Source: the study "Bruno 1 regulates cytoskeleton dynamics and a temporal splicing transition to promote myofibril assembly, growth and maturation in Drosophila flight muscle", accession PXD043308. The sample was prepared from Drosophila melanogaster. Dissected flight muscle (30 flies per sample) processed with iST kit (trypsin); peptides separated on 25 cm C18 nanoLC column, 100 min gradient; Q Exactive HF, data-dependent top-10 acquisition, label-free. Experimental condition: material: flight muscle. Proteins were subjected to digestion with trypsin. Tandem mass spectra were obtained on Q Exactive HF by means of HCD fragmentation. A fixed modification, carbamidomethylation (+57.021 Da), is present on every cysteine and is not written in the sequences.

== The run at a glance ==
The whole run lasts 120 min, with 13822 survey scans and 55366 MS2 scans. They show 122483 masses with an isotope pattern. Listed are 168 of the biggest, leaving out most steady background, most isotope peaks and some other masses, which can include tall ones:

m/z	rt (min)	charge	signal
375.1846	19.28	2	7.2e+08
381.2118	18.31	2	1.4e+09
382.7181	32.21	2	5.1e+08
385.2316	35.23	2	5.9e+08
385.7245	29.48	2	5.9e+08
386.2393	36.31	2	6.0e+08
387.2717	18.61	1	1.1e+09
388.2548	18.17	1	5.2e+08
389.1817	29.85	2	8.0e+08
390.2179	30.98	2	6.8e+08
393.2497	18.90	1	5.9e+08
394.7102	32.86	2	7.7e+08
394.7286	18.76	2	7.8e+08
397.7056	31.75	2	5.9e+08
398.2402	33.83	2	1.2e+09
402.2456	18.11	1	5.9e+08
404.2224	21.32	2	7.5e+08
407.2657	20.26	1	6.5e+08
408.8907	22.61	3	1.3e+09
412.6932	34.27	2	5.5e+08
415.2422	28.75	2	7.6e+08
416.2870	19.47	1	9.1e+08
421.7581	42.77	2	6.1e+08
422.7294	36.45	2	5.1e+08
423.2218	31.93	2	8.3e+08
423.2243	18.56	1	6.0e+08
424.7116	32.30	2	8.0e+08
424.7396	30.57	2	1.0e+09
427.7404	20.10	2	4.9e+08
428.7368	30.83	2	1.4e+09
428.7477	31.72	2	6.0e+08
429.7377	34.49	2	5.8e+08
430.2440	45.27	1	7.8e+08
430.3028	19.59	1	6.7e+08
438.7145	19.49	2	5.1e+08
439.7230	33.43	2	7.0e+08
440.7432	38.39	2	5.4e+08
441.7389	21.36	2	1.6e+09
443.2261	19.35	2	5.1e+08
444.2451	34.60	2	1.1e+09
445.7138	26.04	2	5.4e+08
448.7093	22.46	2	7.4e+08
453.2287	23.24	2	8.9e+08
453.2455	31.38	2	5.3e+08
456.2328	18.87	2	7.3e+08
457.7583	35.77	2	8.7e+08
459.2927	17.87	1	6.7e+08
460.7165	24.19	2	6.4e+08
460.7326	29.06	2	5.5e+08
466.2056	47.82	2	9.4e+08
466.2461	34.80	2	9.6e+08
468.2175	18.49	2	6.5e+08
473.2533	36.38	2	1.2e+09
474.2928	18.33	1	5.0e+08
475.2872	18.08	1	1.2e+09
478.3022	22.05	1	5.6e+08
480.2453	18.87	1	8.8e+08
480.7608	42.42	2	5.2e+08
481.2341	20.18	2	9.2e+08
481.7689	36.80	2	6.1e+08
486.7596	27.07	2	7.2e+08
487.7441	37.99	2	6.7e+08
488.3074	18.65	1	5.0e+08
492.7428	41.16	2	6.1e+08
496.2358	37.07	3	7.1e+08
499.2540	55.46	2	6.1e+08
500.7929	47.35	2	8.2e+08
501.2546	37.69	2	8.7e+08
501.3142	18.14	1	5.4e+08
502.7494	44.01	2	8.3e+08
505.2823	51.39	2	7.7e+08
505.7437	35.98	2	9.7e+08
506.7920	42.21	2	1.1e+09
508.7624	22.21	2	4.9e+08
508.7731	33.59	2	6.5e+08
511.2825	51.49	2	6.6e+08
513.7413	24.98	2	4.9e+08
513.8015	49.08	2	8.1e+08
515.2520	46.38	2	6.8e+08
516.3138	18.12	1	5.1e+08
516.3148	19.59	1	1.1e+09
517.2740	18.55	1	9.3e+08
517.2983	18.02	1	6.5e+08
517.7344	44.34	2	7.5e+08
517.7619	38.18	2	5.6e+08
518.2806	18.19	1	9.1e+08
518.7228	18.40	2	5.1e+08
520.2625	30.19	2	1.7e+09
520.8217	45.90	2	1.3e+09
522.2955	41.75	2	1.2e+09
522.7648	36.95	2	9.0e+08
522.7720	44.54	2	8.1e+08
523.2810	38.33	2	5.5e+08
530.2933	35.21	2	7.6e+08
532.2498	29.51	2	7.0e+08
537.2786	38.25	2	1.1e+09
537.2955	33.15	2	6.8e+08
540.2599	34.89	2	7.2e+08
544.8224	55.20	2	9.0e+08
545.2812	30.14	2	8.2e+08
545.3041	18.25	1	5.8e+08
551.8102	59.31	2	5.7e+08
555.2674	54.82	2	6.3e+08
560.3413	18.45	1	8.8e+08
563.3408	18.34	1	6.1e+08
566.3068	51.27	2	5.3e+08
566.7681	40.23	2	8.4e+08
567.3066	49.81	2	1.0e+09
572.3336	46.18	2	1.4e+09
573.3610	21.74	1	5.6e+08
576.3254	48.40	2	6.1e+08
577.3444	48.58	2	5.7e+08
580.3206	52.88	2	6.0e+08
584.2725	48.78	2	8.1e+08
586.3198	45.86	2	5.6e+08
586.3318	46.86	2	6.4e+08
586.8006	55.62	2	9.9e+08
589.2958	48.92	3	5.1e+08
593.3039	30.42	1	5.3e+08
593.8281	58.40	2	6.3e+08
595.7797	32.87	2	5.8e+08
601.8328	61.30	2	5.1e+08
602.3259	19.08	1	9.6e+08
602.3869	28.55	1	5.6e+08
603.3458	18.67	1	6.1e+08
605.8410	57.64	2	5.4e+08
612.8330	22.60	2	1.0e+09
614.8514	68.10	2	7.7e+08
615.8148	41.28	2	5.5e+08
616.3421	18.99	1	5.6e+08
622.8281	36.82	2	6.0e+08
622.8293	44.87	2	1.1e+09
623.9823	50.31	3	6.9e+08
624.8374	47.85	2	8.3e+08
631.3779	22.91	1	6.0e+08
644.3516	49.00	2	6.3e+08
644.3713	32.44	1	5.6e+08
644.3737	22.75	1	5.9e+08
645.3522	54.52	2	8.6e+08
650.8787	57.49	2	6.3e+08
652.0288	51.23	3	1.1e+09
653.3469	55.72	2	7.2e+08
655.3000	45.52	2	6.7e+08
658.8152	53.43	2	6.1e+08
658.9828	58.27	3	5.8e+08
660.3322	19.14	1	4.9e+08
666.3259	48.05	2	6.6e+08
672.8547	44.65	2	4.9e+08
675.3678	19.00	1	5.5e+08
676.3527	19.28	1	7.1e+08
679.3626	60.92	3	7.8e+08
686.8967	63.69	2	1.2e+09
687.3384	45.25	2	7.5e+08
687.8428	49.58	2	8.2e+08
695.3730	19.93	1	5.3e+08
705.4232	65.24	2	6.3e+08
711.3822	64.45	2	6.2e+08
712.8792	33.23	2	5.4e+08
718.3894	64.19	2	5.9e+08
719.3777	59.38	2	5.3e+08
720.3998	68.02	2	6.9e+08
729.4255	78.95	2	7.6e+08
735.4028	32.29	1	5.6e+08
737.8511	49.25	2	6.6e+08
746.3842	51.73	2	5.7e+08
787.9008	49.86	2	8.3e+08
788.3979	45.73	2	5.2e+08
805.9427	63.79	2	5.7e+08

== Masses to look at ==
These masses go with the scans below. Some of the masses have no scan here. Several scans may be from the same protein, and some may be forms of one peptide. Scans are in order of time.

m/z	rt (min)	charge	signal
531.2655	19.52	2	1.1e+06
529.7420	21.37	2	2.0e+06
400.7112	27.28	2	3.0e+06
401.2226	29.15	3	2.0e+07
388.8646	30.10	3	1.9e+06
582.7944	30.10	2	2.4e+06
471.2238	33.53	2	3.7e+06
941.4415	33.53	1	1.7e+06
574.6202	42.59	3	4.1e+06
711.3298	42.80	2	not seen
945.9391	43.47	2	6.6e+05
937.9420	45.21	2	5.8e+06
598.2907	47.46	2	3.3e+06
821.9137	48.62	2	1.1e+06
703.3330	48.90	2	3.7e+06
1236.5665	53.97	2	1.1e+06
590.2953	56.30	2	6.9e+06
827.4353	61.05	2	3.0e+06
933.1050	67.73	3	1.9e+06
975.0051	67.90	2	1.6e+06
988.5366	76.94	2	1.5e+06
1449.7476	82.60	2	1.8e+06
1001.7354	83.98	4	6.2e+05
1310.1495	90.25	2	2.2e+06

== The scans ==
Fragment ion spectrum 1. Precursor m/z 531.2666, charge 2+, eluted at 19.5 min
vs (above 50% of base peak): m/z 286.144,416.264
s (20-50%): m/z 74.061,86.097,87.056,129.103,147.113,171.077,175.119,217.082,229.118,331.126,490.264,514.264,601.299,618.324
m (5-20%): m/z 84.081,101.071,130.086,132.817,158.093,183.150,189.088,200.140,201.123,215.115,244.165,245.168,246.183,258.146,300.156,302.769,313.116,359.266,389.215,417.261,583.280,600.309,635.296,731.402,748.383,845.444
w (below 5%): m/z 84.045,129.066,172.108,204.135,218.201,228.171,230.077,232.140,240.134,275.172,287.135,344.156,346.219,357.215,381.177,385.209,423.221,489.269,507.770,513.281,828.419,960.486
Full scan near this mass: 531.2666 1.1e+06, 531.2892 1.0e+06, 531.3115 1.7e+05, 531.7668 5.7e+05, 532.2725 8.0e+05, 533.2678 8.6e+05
Interpreted peaks: [(147.113, "y1"), (275.172, "y2"), (389.215, "y3"), (490.264, "y4"), (618.324, "y5"), (731.402, "y6"), (845.444, "y7"), (960.486, "y8"), (217.082, "b2"), (331.126, "b3"), (129.103, "y1-H2O"), (130.086, "y1-NH3"), (258.146, "y2-NH3"), (600.309, "y5-H2O"), (601.299, "y5-NH3"), (828.419, "y7-NH3"), (313.116, "b3-H2O"), (74.061, "a1"), (189.088, "a2"), (344.156, "int(QTN)"), (84.045, "immonium Q-NH3"), (84.081, "immonium K-NH3"), (86.097, "immonium L/I"), (87.056, "immonium N"), (101.071, "immonium Q")]
Match: TDNIQTNQK
Assignment confidence: almost certain, 99%

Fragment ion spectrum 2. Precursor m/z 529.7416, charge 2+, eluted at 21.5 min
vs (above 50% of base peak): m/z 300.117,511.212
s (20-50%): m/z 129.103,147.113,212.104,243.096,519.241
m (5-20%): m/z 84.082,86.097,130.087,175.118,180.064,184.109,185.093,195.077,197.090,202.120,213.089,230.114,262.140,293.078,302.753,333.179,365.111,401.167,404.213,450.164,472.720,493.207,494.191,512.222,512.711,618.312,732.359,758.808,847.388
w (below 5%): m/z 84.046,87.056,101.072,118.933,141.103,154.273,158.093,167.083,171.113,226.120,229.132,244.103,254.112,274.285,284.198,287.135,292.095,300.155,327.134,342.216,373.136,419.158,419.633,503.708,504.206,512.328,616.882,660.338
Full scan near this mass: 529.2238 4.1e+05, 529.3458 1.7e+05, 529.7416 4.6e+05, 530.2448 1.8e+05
Interpreted peaks: [(147.113, "y1"), (262.140, "y2"), (333.179, "y3"), (404.213, "y4"), (519.241, "y5"), (618.312, "y6"), (732.359, "y7"), (847.388, "y8"), (472.720, "y9++"), (212.104, "b2"), (327.134, "b3"), (129.103, "y1-H2O"), (130.087, "y1-NH3"), (195.077, "b2-NH3"), (87.056, "a1"), (184.109, "a2"), (373.136, "int(DAAD)"), (84.082, "immonium K-NH3")]
Match: NPDNVDAADK
Assignment confidence: almost certain, 99%

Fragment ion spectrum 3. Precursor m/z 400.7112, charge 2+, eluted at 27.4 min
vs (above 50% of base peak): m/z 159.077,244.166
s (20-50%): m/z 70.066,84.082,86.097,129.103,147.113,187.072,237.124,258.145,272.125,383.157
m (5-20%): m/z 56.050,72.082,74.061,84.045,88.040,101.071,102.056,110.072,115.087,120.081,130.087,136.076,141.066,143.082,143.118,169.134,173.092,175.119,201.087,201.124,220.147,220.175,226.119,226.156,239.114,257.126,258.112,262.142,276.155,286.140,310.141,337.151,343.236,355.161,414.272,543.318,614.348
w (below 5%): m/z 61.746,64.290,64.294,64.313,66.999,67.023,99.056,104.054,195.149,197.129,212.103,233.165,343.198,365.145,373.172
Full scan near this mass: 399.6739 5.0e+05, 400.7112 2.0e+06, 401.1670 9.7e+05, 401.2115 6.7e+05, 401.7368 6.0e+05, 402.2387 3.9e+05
Interpreted peaks: [(147.113, "y1"), (244.166, "y2"), (343.236, "y3"), (414.272, "y4"), (543.318, "y5"), (614.348, "y6"), (343.198, "y7++"), (187.072, "b2"), (258.112, "b3"), (129.103, "y1-H2O"), (130.087, "y1-NH3"), (226.156, "y2-H2O"), (88.040, "a1"), (159.077, "a2"), (272.125, "int(AAE)"), (70.066, "immonium P"), (72.082, "immonium V"), (84.045, "immonium E-H2O"), (84.082, "immonium K-NH3"), (102.056, "immonium E")]
Match: DAAEAVPK
Assignment confidence: almost certain, 99%

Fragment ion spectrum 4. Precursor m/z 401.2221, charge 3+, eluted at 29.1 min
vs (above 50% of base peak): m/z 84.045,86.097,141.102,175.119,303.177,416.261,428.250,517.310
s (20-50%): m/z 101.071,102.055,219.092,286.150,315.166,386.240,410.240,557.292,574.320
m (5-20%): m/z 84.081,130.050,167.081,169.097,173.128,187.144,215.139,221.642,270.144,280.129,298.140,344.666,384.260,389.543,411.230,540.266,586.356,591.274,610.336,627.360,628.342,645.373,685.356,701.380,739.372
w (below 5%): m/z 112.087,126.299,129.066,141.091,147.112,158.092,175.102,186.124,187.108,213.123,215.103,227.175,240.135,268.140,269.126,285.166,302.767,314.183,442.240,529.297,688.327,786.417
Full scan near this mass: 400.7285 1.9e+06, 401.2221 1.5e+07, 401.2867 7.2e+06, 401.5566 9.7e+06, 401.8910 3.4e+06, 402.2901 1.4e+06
Interpreted peaks: nothing assigned
Match: unassigned

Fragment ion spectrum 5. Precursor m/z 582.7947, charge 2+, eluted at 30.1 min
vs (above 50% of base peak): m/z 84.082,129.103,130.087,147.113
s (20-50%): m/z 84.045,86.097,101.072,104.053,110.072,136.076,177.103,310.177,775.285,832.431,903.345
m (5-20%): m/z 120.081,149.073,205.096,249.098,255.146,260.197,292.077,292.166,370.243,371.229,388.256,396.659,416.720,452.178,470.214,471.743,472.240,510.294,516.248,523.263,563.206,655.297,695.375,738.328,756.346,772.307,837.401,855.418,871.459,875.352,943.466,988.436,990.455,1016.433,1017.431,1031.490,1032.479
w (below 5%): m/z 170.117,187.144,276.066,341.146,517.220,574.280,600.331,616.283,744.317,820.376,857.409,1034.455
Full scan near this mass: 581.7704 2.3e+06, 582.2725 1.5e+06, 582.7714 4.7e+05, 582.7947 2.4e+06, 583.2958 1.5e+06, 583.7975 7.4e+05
Interpreted peaks: [(147.113, "y1"), (310.177, "y2"), (510.294, "y4"), (695.375, "y6"), (832.431, "y7"), (416.720, "y7++"), (205.096, "b2"), (470.214, "b4"), (655.297, "b6"), (756.346, "b7"), (855.418, "b8"), (129.103, "y1-H2O"), (130.087, "y1-NH3"), (292.166, "y2-H2O"), (943.466, "y8-NH3"), (471.743, "y8-H2O++"), (472.240, "y8-NH3++"), (738.328, "b7-H2O"), (837.401, "b8-H2O"), (177.103, "a2"), (574.280, "prec-NH3++"), (84.045, "immonium Q-NH3"), (84.082, "immonium K-NH3"), (101.072, "immonium Q"), (110.072, "immonium H"), (120.081, "immonium F"), (136.076, "immonium Y")]
Match: GFQHNATVYK
Assignment confidence: almost certain, 99%
Likely interfering peptide: MCDRPDQLK (2+), giving y2 260.197, b2 292.077, y3 388.256, b4 563.206, b6 775.285, y7 871.459, b7 903.345, b8 1016.433, y8 1031.490

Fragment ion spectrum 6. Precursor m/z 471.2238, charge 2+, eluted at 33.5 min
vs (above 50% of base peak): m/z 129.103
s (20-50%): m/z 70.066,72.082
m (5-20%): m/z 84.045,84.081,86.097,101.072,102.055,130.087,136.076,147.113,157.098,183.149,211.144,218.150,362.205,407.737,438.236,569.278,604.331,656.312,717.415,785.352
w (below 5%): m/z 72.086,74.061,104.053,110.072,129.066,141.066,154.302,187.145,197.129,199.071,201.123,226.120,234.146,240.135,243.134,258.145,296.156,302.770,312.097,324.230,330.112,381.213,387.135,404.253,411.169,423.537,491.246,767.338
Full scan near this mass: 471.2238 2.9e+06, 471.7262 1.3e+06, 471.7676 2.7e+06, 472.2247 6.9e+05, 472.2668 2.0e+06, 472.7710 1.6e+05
Interpreted peaks: [(147.113, "y1"), (218.150, "y2"), (381.213, "y3"), (438.236, "y4"), (569.278, "y5"), (656.312, "y6"), (785.352, "y7"), (157.098, "b2"), (130.087, "y1-NH3"), (201.123, "y2-NH3"), (767.338, "y7-H2O"), (129.103, "a2"), (258.145, "a3"), (72.082, "immonium V"), (84.045, "immonium E-H2O"), (84.081, "immonium K-NH3"), (102.055, "immonium E"), (104.053, "immonium M"), (136.076, "immonium Y")]
Match: GVESMGYAK
Assignment confidence: almost certain, 99%

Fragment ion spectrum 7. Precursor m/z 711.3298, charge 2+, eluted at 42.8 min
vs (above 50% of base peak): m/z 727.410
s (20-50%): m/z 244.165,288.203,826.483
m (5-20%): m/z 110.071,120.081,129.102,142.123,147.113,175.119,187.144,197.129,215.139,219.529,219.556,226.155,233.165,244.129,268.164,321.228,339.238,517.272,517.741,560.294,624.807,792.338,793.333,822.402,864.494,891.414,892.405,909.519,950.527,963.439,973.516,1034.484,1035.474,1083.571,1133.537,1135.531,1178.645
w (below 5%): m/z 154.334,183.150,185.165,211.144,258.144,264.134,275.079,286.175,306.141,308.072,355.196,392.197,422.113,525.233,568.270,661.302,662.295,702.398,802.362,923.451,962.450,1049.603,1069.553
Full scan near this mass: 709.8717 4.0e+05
Interpreted peaks: [(175.119, "y1"), (288.203, "y2"), (517.272, "y4"), (727.410, "y6"), (826.483, "y7"), (973.516, "y8"), (1133.537, "y9"), (909.519, "y8-CH4SO"), (1069.553, "y9-CH4SO"), (422.113, "int(NCM(+15.99))")]
Match: SSNCM(+15.99)VPINDIR
Assignment confidence: almost certain, 99%
Likely interfering peptide: KPLPDNVSVVEPK (2+), giving y1 147.113, b2 226.155, y2 244.165, b3 339.238, b9 950.527, b10 1049.603, y10 1083.571, b11 1178.645

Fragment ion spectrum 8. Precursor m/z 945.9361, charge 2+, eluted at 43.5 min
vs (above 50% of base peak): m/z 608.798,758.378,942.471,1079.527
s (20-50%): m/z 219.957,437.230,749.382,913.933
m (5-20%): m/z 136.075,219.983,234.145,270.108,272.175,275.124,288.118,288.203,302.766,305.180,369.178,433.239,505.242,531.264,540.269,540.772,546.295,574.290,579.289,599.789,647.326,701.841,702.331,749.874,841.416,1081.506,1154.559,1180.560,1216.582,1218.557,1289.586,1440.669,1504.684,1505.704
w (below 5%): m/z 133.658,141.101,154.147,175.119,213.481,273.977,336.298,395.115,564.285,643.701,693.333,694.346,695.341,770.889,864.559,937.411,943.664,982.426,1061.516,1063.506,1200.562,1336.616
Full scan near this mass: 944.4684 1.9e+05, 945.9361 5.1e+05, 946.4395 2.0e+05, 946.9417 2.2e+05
Interpreted peaks: [(234.145, "y2"), (305.180, "y3"), (433.239, "y5"), (564.285, "y6"), (1218.557, "y12"), (1289.586, "y13"), (1504.684, "y15"), (288.118, "b3"), (982.426, "b10"), (1081.506, "b11"), (1180.560, "b12"), (1154.559, "y12-CH4SO"), (1200.562, "y12-H2O"), (270.108, "b3-H2O"), (369.178, "b4-H2O"), (913.933, "prec-CH4SO++"), (937.411, "prec-NH3++")]
Match: DATVSQAGDHVVM(+15.99)MGAASK
Assignment confidence: highly likely, 95%
Alternative assignments: DATVSQAGDHVVMM(+15.99)GAASK (less likely, 5%)
The fragments leave the site open.

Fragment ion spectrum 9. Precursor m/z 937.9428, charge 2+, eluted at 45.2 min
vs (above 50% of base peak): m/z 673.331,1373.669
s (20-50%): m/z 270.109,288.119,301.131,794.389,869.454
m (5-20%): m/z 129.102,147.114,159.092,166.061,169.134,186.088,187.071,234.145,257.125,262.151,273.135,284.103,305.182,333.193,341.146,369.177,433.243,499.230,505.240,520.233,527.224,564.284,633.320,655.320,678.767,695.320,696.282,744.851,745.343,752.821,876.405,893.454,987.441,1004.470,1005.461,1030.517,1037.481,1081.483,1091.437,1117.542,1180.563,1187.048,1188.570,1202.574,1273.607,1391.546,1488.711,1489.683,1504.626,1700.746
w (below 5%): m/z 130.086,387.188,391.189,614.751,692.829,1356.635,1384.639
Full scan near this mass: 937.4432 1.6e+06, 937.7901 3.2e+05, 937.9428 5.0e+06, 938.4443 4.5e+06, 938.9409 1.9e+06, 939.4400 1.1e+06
Relative to scan 8, this peptide measures about 15.99 Da lighter. Recurring here: that scan's b3, b11, b12, y2, y3, y5 and y6. Shifted by that mass: that scan's y12 to 1202.574, y13 to 1273.607, y15 to 1488.711.
Interpreted peaks: [(147.114, "y1"), (234.145, "y2"), (305.182, "y3"), (433.243, "y5"), (564.284, "y6"), (695.320, "y7"), (794.389, "y8"), (893.454, "y9"), (1030.517, "y10"), (1202.574, "y12"), (1273.607, "y13"), (1488.711, "y15"), (744.851, "y15++"), (187.071, "b2"), (288.119, "b3"), (387.188, "b4"), (1081.483, "b11"), (1180.563, "b12"), (129.102, "y1-H2O"), (130.086, "y1-NH3"), (1384.639, "y14-NH3"), (692.829, "y14-NH3++"), (270.109, "b3-H2O"), (369.177, "b4-H2O"), (257.125, "int(QAG)")]
Match: DATVSQAGDHVVMMGAASK
Assignment confidence: almost certain, 99%

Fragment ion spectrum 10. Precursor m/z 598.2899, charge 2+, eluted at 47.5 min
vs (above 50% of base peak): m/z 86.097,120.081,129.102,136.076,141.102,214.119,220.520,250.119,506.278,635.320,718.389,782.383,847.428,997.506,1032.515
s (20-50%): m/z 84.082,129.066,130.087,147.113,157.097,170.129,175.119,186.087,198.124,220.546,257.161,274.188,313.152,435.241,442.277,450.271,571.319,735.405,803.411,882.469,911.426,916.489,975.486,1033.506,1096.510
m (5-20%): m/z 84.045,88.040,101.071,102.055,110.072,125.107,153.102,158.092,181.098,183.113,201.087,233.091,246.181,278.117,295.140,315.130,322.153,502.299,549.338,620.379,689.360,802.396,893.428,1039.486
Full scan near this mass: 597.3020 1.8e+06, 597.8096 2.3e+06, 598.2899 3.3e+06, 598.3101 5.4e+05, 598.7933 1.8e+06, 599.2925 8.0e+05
Interpreted peaks: [(175.119, "y1"), (322.153, "y2"), (435.241, "y3"), (506.278, "y4"), (635.320, "y5"), (782.383, "y6"), (911.426, "y7"), (1039.486, "y9"), (1096.510, "y10"), (157.097, "b2"), (214.119, "b3"), (158.092, "y1-NH3"), (442.277, "y4-CH4SO"), (571.319, "y5-CH4SO"), (718.389, "y6-CH4SO"), (847.428, "y7-CH4SO"), (893.428, "y7-H2O"), (975.486, "y9-CH4SO"), (1032.515, "y10-CH4SO"), (129.102, "a2"), (186.087, "int(GGA)"), (315.130, "int(GGAE)"), (84.045, "immonium E-H2O"), (86.097, "immonium L/I"), (102.055, "immonium E"), (120.081, "immonium F")]
Match: VGGAEFEALM(+15.99)R
Assignment confidence: almost certain, 99%

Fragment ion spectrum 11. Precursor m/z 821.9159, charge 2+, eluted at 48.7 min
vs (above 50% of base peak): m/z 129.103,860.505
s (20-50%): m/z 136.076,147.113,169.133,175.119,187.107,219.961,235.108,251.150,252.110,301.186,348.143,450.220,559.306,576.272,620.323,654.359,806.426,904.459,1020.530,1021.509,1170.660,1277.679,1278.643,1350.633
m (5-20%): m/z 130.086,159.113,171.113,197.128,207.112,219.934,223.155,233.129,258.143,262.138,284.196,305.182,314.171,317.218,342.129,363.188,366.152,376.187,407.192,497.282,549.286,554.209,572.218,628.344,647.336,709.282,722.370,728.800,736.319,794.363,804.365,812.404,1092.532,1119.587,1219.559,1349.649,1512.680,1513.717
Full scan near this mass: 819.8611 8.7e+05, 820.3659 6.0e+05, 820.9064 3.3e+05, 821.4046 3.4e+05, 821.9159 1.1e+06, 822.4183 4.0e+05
Interpreted peaks: [(147.113, "y1"), (305.182, "y3"), (647.336, "y6"), (1277.679, "y12"), (252.110, "b2"), (366.152, "b3"), (129.103, "y1-H2O"), (130.086, "y1-NH3"), (348.143, "b3-H2O"), (136.076, "immonium Y")]
Match: HNNPYISAVLNDGTK
Assignment confidence: highly likely, 90%
Likely interfering peptide: KYDDVDVSVAVSTDK (2+), giving y2 262.138, y3 363.188, b3 407.192, y4 450.220, y5 549.286, y6 620.323, b6 736.319, y8 806.426, y11 1119.587, y13 1349.649

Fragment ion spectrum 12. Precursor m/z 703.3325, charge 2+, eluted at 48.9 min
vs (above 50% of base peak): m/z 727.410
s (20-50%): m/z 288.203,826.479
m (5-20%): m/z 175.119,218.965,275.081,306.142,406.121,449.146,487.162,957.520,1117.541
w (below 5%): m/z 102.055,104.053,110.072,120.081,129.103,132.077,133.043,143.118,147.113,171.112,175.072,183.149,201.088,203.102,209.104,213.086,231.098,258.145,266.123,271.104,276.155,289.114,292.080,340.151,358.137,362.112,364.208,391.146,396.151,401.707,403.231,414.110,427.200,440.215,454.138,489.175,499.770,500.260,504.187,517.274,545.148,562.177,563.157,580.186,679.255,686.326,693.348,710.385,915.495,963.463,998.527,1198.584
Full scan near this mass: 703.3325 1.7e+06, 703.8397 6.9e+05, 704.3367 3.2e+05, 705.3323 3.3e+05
Relative to scan 7, this peptide measures about 15.99 Da lighter. The peaks in common include scan 7's y1, y2, y4, y6 and y7. Moved by the same mass: scan 7's y8 to 957.520, y9 to 1117.541.
Interpreted peaks: [(175.119, "y1"), (288.203, "y2"), (403.231, "y3"), (517.274, "y4"), (727.410, "y6"), (364.208, "y6++"), (826.479, "y7"), (957.520, "y8"), (1117.541, "y9"), (175.072, "b2"), (289.114, "b3"), (449.146, "b4"), (580.186, "b5"), (679.255, "b6"), (710.385, "y6-NH3"), (271.104, "b3-H2O"), (562.177, "b5-H2O"), (563.157, "b5-NH3"), (275.081, "int(NC)"), (292.080, "int(CM)"), (362.112, "int(SNC)"), (391.146, "int(CMV)"), (406.121, "int(NCM)"), (440.215, "int(PIND)"), (104.053, "immonium M"), (133.043, "immonium C(cam)")]
Match: SSNCMVPINDIR
Assignment confidence: almost certain, 99%

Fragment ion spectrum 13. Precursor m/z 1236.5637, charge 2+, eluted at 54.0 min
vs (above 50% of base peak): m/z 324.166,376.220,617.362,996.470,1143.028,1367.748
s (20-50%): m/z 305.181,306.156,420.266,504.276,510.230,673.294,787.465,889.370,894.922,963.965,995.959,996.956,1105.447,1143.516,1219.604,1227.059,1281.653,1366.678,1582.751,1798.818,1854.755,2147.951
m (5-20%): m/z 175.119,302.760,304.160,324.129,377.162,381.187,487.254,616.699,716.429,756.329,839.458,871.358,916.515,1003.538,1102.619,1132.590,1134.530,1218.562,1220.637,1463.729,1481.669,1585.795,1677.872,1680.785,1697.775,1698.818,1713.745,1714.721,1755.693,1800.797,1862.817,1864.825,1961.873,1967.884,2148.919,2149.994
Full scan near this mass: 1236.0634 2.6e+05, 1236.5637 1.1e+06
Interpreted peaks: [(305.181, "y3"), (376.220, "y4"), (504.276, "y5"), (617.362, "y6"), (716.429, "y7"), (787.465, "y8"), (916.515, "y9"), (1003.538, "y10"), (1132.590, "y11"), (1219.604, "y12"), (1366.678, "y13"), (1582.751, "y15"), (1697.775, "y16"), (1798.818, "y17"), (1961.873, "y18"), (2147.951, "y20"), (1143.028, "y21++"), (324.166, "b3"), (381.187, "b4"), (510.230, "b5"), (673.294, "b6"), (889.370, "b8"), (1105.447, "b10"), (1755.693, "b16"), (1854.755, "b17"), (487.254, "y5-NH3"), (1680.785, "y16-NH3"), (306.156, "b3-H2O"), (756.329, "b7-H2O"), (871.358, "b8-H2O"), (2148.919, "b20-H2O"), (1227.059, "prec-H2O++"), (324.129, "int(HGE)")]
Match: SVHGEYTDTDFSESEAVLQAGTK via the M+1 peak
Assignment confidence: almost certain, 99%

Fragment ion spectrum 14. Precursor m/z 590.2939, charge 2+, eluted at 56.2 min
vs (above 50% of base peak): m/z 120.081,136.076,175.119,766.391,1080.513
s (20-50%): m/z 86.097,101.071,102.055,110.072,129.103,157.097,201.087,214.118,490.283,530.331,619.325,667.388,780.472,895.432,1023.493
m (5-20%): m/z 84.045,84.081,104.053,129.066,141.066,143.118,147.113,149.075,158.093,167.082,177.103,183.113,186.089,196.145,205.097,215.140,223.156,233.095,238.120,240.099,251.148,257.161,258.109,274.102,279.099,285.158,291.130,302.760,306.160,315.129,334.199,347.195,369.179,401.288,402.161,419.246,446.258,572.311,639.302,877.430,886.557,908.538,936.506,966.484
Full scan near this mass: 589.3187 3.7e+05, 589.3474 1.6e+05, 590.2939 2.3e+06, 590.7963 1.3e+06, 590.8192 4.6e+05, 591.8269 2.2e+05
Relative to scan 10, this peptide measures about 15.99 Da lighter. Shared peaks include that scan's b2, b3 and y1. Moved by the same mass: scan 10's y2 to 306.160, y3 to 419.246, y4 to 490.283, y5 to 619.325, y6 to 766.391.
Interpreted peaks: [(175.119, "y1"), (306.160, "y2"), (419.246, "y3"), (490.283, "y4"), (619.325, "y5"), (766.391, "y6"), (895.432, "y7"), (966.484, "y8"), (1023.493, "y9"), (1080.513, "y10"), (157.097, "b2"), (214.118, "b3"), (285.158, "b4"), (158.093, "y1-NH3"), (877.430, "y7-H2O"), (129.103, "a2"), (257.161, "a4"), (101.071, "int(GA-CO)"), (129.066, "int(GA)"), (186.089, "int(GGA)"), (201.087, "int(AE)"), (240.099, "int(GAE-H2O)"), (258.109, "int(GAE)"), (315.129, "int(GGAE)"), (84.045, "immonium E-H2O"), (86.097, "immonium L/I"), (102.055, "immonium E"), (104.053, "immonium M"), (120.081, "immonium F")]
Match: VGGAEFEALMR
Assignment confidence: almost certain, 99%

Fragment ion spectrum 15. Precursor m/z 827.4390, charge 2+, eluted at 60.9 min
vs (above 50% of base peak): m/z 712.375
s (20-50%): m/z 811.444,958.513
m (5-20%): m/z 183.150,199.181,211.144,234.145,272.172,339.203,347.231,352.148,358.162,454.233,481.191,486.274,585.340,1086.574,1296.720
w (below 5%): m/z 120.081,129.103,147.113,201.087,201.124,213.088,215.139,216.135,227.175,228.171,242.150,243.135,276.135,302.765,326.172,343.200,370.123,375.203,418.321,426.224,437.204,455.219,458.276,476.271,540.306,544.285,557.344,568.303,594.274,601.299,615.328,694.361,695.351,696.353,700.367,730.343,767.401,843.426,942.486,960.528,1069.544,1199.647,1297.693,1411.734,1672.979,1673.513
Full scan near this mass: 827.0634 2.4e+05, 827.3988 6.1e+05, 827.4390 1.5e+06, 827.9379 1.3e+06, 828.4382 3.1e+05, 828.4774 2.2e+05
Interpreted peaks: [(272.172, "y2"), (544.285, "y5"), (615.328, "y6"), (712.375, "y7"), (811.444, "y8"), (958.513, "y9"), (1086.574, "y10"), (1199.647, "y11"), (1296.720, "y12"), (1411.734, "y13"), (243.135, "b2"), (358.162, "b3"), (455.219, "b4"), (568.303, "b5"), (696.353, "b6"), (843.426, "b7"), (942.486, "b8"), (694.361, "y7-H2O"), (695.351, "y7-NH3"), (1069.544, "y10-NH3"), (437.204, "b4-H2O"), (215.139, "a2"), (540.306, "a5"), (183.150, "int(PL-CO)"), (211.144, "int(PL)"), (213.088, "int(DP)"), (242.150, "int(LQ)"), (276.135, "int(QF)"), (326.172, "int(DPL)"), (339.203, "int(PLQ)"), (375.203, "int(QFV)"), (454.233, "int(DPLQ)"), (486.274, "int(PLQF)"), (585.340, "int(PLQFV)"), (120.081, "immonium F")]
Match: IEDPLQFVPAGTNPR
Assignment confidence: highly likely, 90%

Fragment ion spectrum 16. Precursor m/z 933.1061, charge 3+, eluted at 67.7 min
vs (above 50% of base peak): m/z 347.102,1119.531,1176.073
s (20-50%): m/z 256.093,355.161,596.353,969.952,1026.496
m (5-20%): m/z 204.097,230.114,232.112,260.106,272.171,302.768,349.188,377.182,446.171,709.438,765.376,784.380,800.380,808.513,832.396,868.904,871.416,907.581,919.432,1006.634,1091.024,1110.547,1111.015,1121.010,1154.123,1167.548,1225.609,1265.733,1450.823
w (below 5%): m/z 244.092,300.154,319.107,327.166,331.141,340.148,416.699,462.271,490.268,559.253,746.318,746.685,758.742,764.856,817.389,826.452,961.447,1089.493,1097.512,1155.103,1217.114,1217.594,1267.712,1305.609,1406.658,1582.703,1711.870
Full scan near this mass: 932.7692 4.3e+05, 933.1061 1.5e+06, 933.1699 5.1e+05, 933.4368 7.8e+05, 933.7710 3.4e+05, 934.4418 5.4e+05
Interpreted peaks: [(832.396, "y6"), (416.699, "y6++"), (764.856, "y12++"), (800.380, "y13++"), (868.904, "y14++"), (919.432, "y15++"), (969.952, "y16++"), (1026.496, "y17++"), (1091.024, "y18++"), (1119.531, "y19++"), (1176.073, "y20++"), (1225.609, "y21++"), (1305.609, "y22++"), (347.102, "b3"), (446.171, "b4"), (559.253, "b5"), (1582.703, "y13-NH3"), (961.447, "y16-NH3++"), (1111.015, "y19-NH3++"), (1167.548, "y20-NH3++"), (319.107, "a3"), (232.112, "int(CV-CO)"), (260.106, "int(CV)"), (300.154, "int(LGE)")]
Match: DACVLGEITTHAYTGLFDEEERNR via the M+1 peak
Assignment confidence: almost certain, 99%

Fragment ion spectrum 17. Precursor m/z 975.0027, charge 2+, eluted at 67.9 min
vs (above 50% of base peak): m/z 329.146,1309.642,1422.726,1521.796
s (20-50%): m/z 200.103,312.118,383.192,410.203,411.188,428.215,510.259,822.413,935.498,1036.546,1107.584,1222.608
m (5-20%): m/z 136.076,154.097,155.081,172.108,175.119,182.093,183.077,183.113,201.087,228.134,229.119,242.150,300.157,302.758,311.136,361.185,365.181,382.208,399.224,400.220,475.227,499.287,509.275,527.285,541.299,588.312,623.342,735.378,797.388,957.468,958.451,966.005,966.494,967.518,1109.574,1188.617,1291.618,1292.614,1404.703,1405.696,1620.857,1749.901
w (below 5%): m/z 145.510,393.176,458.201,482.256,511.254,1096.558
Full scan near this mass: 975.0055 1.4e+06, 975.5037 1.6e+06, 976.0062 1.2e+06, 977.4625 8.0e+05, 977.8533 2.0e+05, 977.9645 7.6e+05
Interpreted peaks: [(175.119, "y1"), (361.185, "y3"), (475.227, "y4"), (588.312, "y5"), (735.378, "y6"), (822.413, "y7"), (935.498, "y8"), (1036.546, "y9"), (1107.584, "y10"), (1222.608, "y11"), (1309.642, "y12"), (1422.726, "y13"), (1521.796, "y14"), (1620.857, "y15"), (1749.901, "y16"), (200.103, "b2"), (329.146, "b3"), (428.215, "b4"), (527.285, "b5"), (458.201, "y4-NH3"), (1292.614, "y12-NH3"), (1404.703, "y13-H2O"), (1405.696, "y13-NH3"), (182.093, "b2-H2O"), (183.077, "b2-NH3"), (311.136, "b3-H2O"), (312.118, "b3-NH3"), (410.203, "b4-H2O"), (411.188, "b4-NH3"), (509.275, "b5-H2O"), (510.259, "b5-NH3"), (623.342, "b6-NH3"), (172.108, "a2"), (400.220, "a4"), (499.287, "a5"), (966.005, "prec-H2O++"), (966.494, "prec-NH3++"), (201.087, "int(AE)"), (228.134, "int(IN)"), (229.119, "int(EV)"), (300.157, "int(AEV)"), (399.224, "int(AEVV)")]
Match: QAEVVLSDATLSFINGER
Assignment confidence: almost certain, 99%

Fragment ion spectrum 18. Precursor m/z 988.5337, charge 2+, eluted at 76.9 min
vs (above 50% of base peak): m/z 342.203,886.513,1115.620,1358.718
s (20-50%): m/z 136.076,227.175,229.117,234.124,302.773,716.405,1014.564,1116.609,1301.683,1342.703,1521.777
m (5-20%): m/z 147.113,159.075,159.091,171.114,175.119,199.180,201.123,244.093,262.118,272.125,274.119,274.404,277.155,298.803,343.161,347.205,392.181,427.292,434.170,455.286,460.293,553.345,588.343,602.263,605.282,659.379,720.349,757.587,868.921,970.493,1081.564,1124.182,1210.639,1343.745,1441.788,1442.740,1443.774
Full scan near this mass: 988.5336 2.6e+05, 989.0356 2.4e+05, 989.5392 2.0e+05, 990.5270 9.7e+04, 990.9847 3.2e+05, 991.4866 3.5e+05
Interpreted peaks: [(175.119, "y1"), (347.205, "y3"), (460.293, "y4"), (588.343, "y5"), (659.379, "y6"), (716.405, "y7"), (886.513, "y9"), (1014.564, "y10"), (1115.620, "y11"), (1301.683, "y12"), (1358.718, "y13"), (1521.777, "y14"), (227.175, "b2"), (342.203, "b3"), (455.286, "b4"), (199.180, "a2"), (427.292, "a4"), (171.114, "int(GL)"), (201.123, "int(LD-CO)"), (229.117, "int(LD)"), (277.155, "int(LY)"), (392.181, "int(DLY)"), (136.076, "immonium Y"), (159.091, "immonium W")]
Match: LLDLYGWTQGLGAQITAR
Assignment confidence: almost certain, 99%

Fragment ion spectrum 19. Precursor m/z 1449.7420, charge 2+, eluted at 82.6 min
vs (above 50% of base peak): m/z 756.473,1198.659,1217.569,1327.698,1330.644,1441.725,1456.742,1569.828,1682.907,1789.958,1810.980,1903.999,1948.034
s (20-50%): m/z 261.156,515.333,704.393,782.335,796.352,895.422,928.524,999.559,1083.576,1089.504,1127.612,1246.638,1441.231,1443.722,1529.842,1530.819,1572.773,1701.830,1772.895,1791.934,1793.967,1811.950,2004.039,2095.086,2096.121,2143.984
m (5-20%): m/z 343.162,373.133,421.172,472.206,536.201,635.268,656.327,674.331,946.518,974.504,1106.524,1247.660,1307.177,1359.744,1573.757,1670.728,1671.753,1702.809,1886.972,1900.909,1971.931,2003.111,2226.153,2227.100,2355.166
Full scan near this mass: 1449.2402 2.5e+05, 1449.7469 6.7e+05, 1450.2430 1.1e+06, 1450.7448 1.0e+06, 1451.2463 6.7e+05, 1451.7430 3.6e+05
Interpreted peaks: [(261.156, "y2"), (704.393, "y7"), (946.518, "y9"), (1083.576, "y10"), (1246.638, "y11"), (1359.744, "y12"), (1529.842, "y14"), (1789.958, "y16"), (1903.999, "y17"), (343.162, "b3"), (472.206, "b4"), (635.268, "b5"), (782.335, "b6"), (895.422, "b7"), (928.524, "y9-H2O"), (1772.895, "y16-NH3"), (1886.972, "y17-NH3"), (421.172, "int(QEY)"), (536.201, "int(DQEY)")]
Match: VDQEYFLVNPYGLLYHEITASALNK via the M+1 peak
Assignment confidence: almost certain, 99%

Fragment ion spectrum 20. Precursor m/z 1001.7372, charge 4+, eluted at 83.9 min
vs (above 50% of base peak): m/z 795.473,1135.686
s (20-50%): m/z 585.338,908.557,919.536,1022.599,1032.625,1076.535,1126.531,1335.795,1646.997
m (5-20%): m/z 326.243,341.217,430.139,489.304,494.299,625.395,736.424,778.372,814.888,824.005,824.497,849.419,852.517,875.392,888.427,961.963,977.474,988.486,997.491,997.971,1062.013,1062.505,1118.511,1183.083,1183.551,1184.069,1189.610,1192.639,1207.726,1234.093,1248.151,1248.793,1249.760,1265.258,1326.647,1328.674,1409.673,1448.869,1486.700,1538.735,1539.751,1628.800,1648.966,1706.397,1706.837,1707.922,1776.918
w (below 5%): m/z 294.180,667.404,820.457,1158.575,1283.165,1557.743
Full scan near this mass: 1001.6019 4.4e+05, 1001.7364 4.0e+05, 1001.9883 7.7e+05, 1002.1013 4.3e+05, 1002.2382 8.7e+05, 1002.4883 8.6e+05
Interpreted peaks: [(489.304, "y4"), (778.372, "y6"), (849.419, "y7"), (977.474, "y8"), (1076.535, "y9"), (1189.610, "y10"), (1486.700, "y12"), (1557.743, "y13"), (1628.800, "y14"), (814.888, "y14++"), (888.427, "y15++"), (961.963, "y16++"), (997.491, "y17++"), (1062.013, "y18++"), (1126.531, "y19++"), (1183.083, "y20++"), (1326.647, "y23++"), (326.243, "b3"), (919.536, "b9"), (1032.625, "b10"), (1192.639, "b11"), (1538.735, "b14"), (1539.751, "y13-H2O"), (988.486, "y17-H2O++"), (341.217, "int(IVQ)")]
Match: VILLTNHGALCCGETIEEAFFAACHIVQACETQLK
Assignment confidence: almost certain, 99%
Likely interfering peptide: ILEPTLSILNLPLPIEAR (2+), giving y5 585.338, b6 667.404, y7 795.473, y8 908.557, y9 1022.599, y10 1135.686, b11 1207.726, y12 1335.795

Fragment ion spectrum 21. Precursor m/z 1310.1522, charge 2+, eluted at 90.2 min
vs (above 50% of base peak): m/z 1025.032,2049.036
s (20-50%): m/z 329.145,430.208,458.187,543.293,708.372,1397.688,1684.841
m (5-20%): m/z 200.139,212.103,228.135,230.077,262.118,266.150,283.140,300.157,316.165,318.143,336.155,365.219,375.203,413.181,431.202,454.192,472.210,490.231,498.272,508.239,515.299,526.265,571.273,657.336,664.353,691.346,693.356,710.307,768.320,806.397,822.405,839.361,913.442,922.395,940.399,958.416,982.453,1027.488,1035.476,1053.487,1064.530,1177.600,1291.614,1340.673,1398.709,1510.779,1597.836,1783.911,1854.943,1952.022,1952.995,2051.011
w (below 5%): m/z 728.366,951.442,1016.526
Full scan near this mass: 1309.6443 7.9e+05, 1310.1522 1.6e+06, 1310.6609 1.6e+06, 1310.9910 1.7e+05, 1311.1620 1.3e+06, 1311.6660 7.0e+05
Interpreted peaks: [(693.356, "y5"), (822.405, "y6"), (951.442, "y7"), (1064.530, "y8"), (1177.600, "y9"), (1340.673, "y10"), (1397.688, "y11"), (1510.779, "y12"), (1684.841, "y14"), (1783.911, "y15"), (1854.943, "y16"), (2049.036, "y18"), (1025.032, "y18++"), (230.077, "b2"), (329.145, "b3"), (458.187, "b4"), (571.273, "b5"), (1016.526, "y18-NH3++"), (266.150, "int(PPA)"), (365.219, "int(PPAV)")]
Match: NDVELPPAVSSLGYLLEEEELFR
Assignment confidence: highly likely, 90%

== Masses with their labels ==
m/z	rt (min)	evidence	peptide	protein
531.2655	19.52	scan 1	TDNIQTNQK	ergic53
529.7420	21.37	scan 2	NPDNVDAADK	Csp-RC
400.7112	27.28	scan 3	DAAEAVPK	hts
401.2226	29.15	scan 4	unknown	-
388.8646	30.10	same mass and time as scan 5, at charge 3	GFQHNATVYK	hts
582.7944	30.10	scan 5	GFQHNATVYK	hts
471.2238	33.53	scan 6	GVESMGYAK	hts
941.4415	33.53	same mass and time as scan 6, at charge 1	GVESMGYAK	hts
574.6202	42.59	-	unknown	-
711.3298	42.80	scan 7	SSNCM(+15.99)VPINDIR	hts
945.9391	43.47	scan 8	DATVSQAGDHVVM(+15.99)MGAASK (site uncertain)	hts
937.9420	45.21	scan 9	DATVSQAGDHVVMMGAASK	hts
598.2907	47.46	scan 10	VGGAEFEALM(+15.99)R	hts
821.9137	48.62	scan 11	HNNPYISAVLNDGTK	ergic53
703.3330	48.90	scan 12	SSNCMVPINDIR	hts
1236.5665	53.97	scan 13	SVHGEYTDTDFSESEAVLQAGTK via the M+1 peak	hts
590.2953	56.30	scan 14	VGGAEFEALMR	hts
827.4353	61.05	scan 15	IEDPLQFVPAGTNPR	hts
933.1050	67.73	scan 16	DACVLGEITTHAYTGLFDEEERNR via the M+1 peak	hts
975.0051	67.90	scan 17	QAEVVLSDATLSFINGER	a variant or close relative of hts
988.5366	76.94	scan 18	LLDLYGWTQGLGAQITAR	hts
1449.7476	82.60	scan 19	VDQEYFLVNPYGLLYHEITASALNK via the M+1 peak	hts
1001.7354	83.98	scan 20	VILLTNHGALCCGETIEEAFFAACHIVQACETQLK	hts
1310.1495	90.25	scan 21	NDVELPPAVSSLGYLLEEEELFR	hts

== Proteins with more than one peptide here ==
- Scans 1 and 11: 2 peptides of Ergic53, isoform A (ergic53, Q9V3A8). These scans cover residues 150-164 and 413-421 of its 512 residues.
- Scans 3, 5, 6, 7, 8, 9, 10, 12, 13, 14, 15, 16, 17, 18, 19, 20 and 21: 14 peptides of Protein hu-li tai shao (hts, Q02645) or of its close relatives.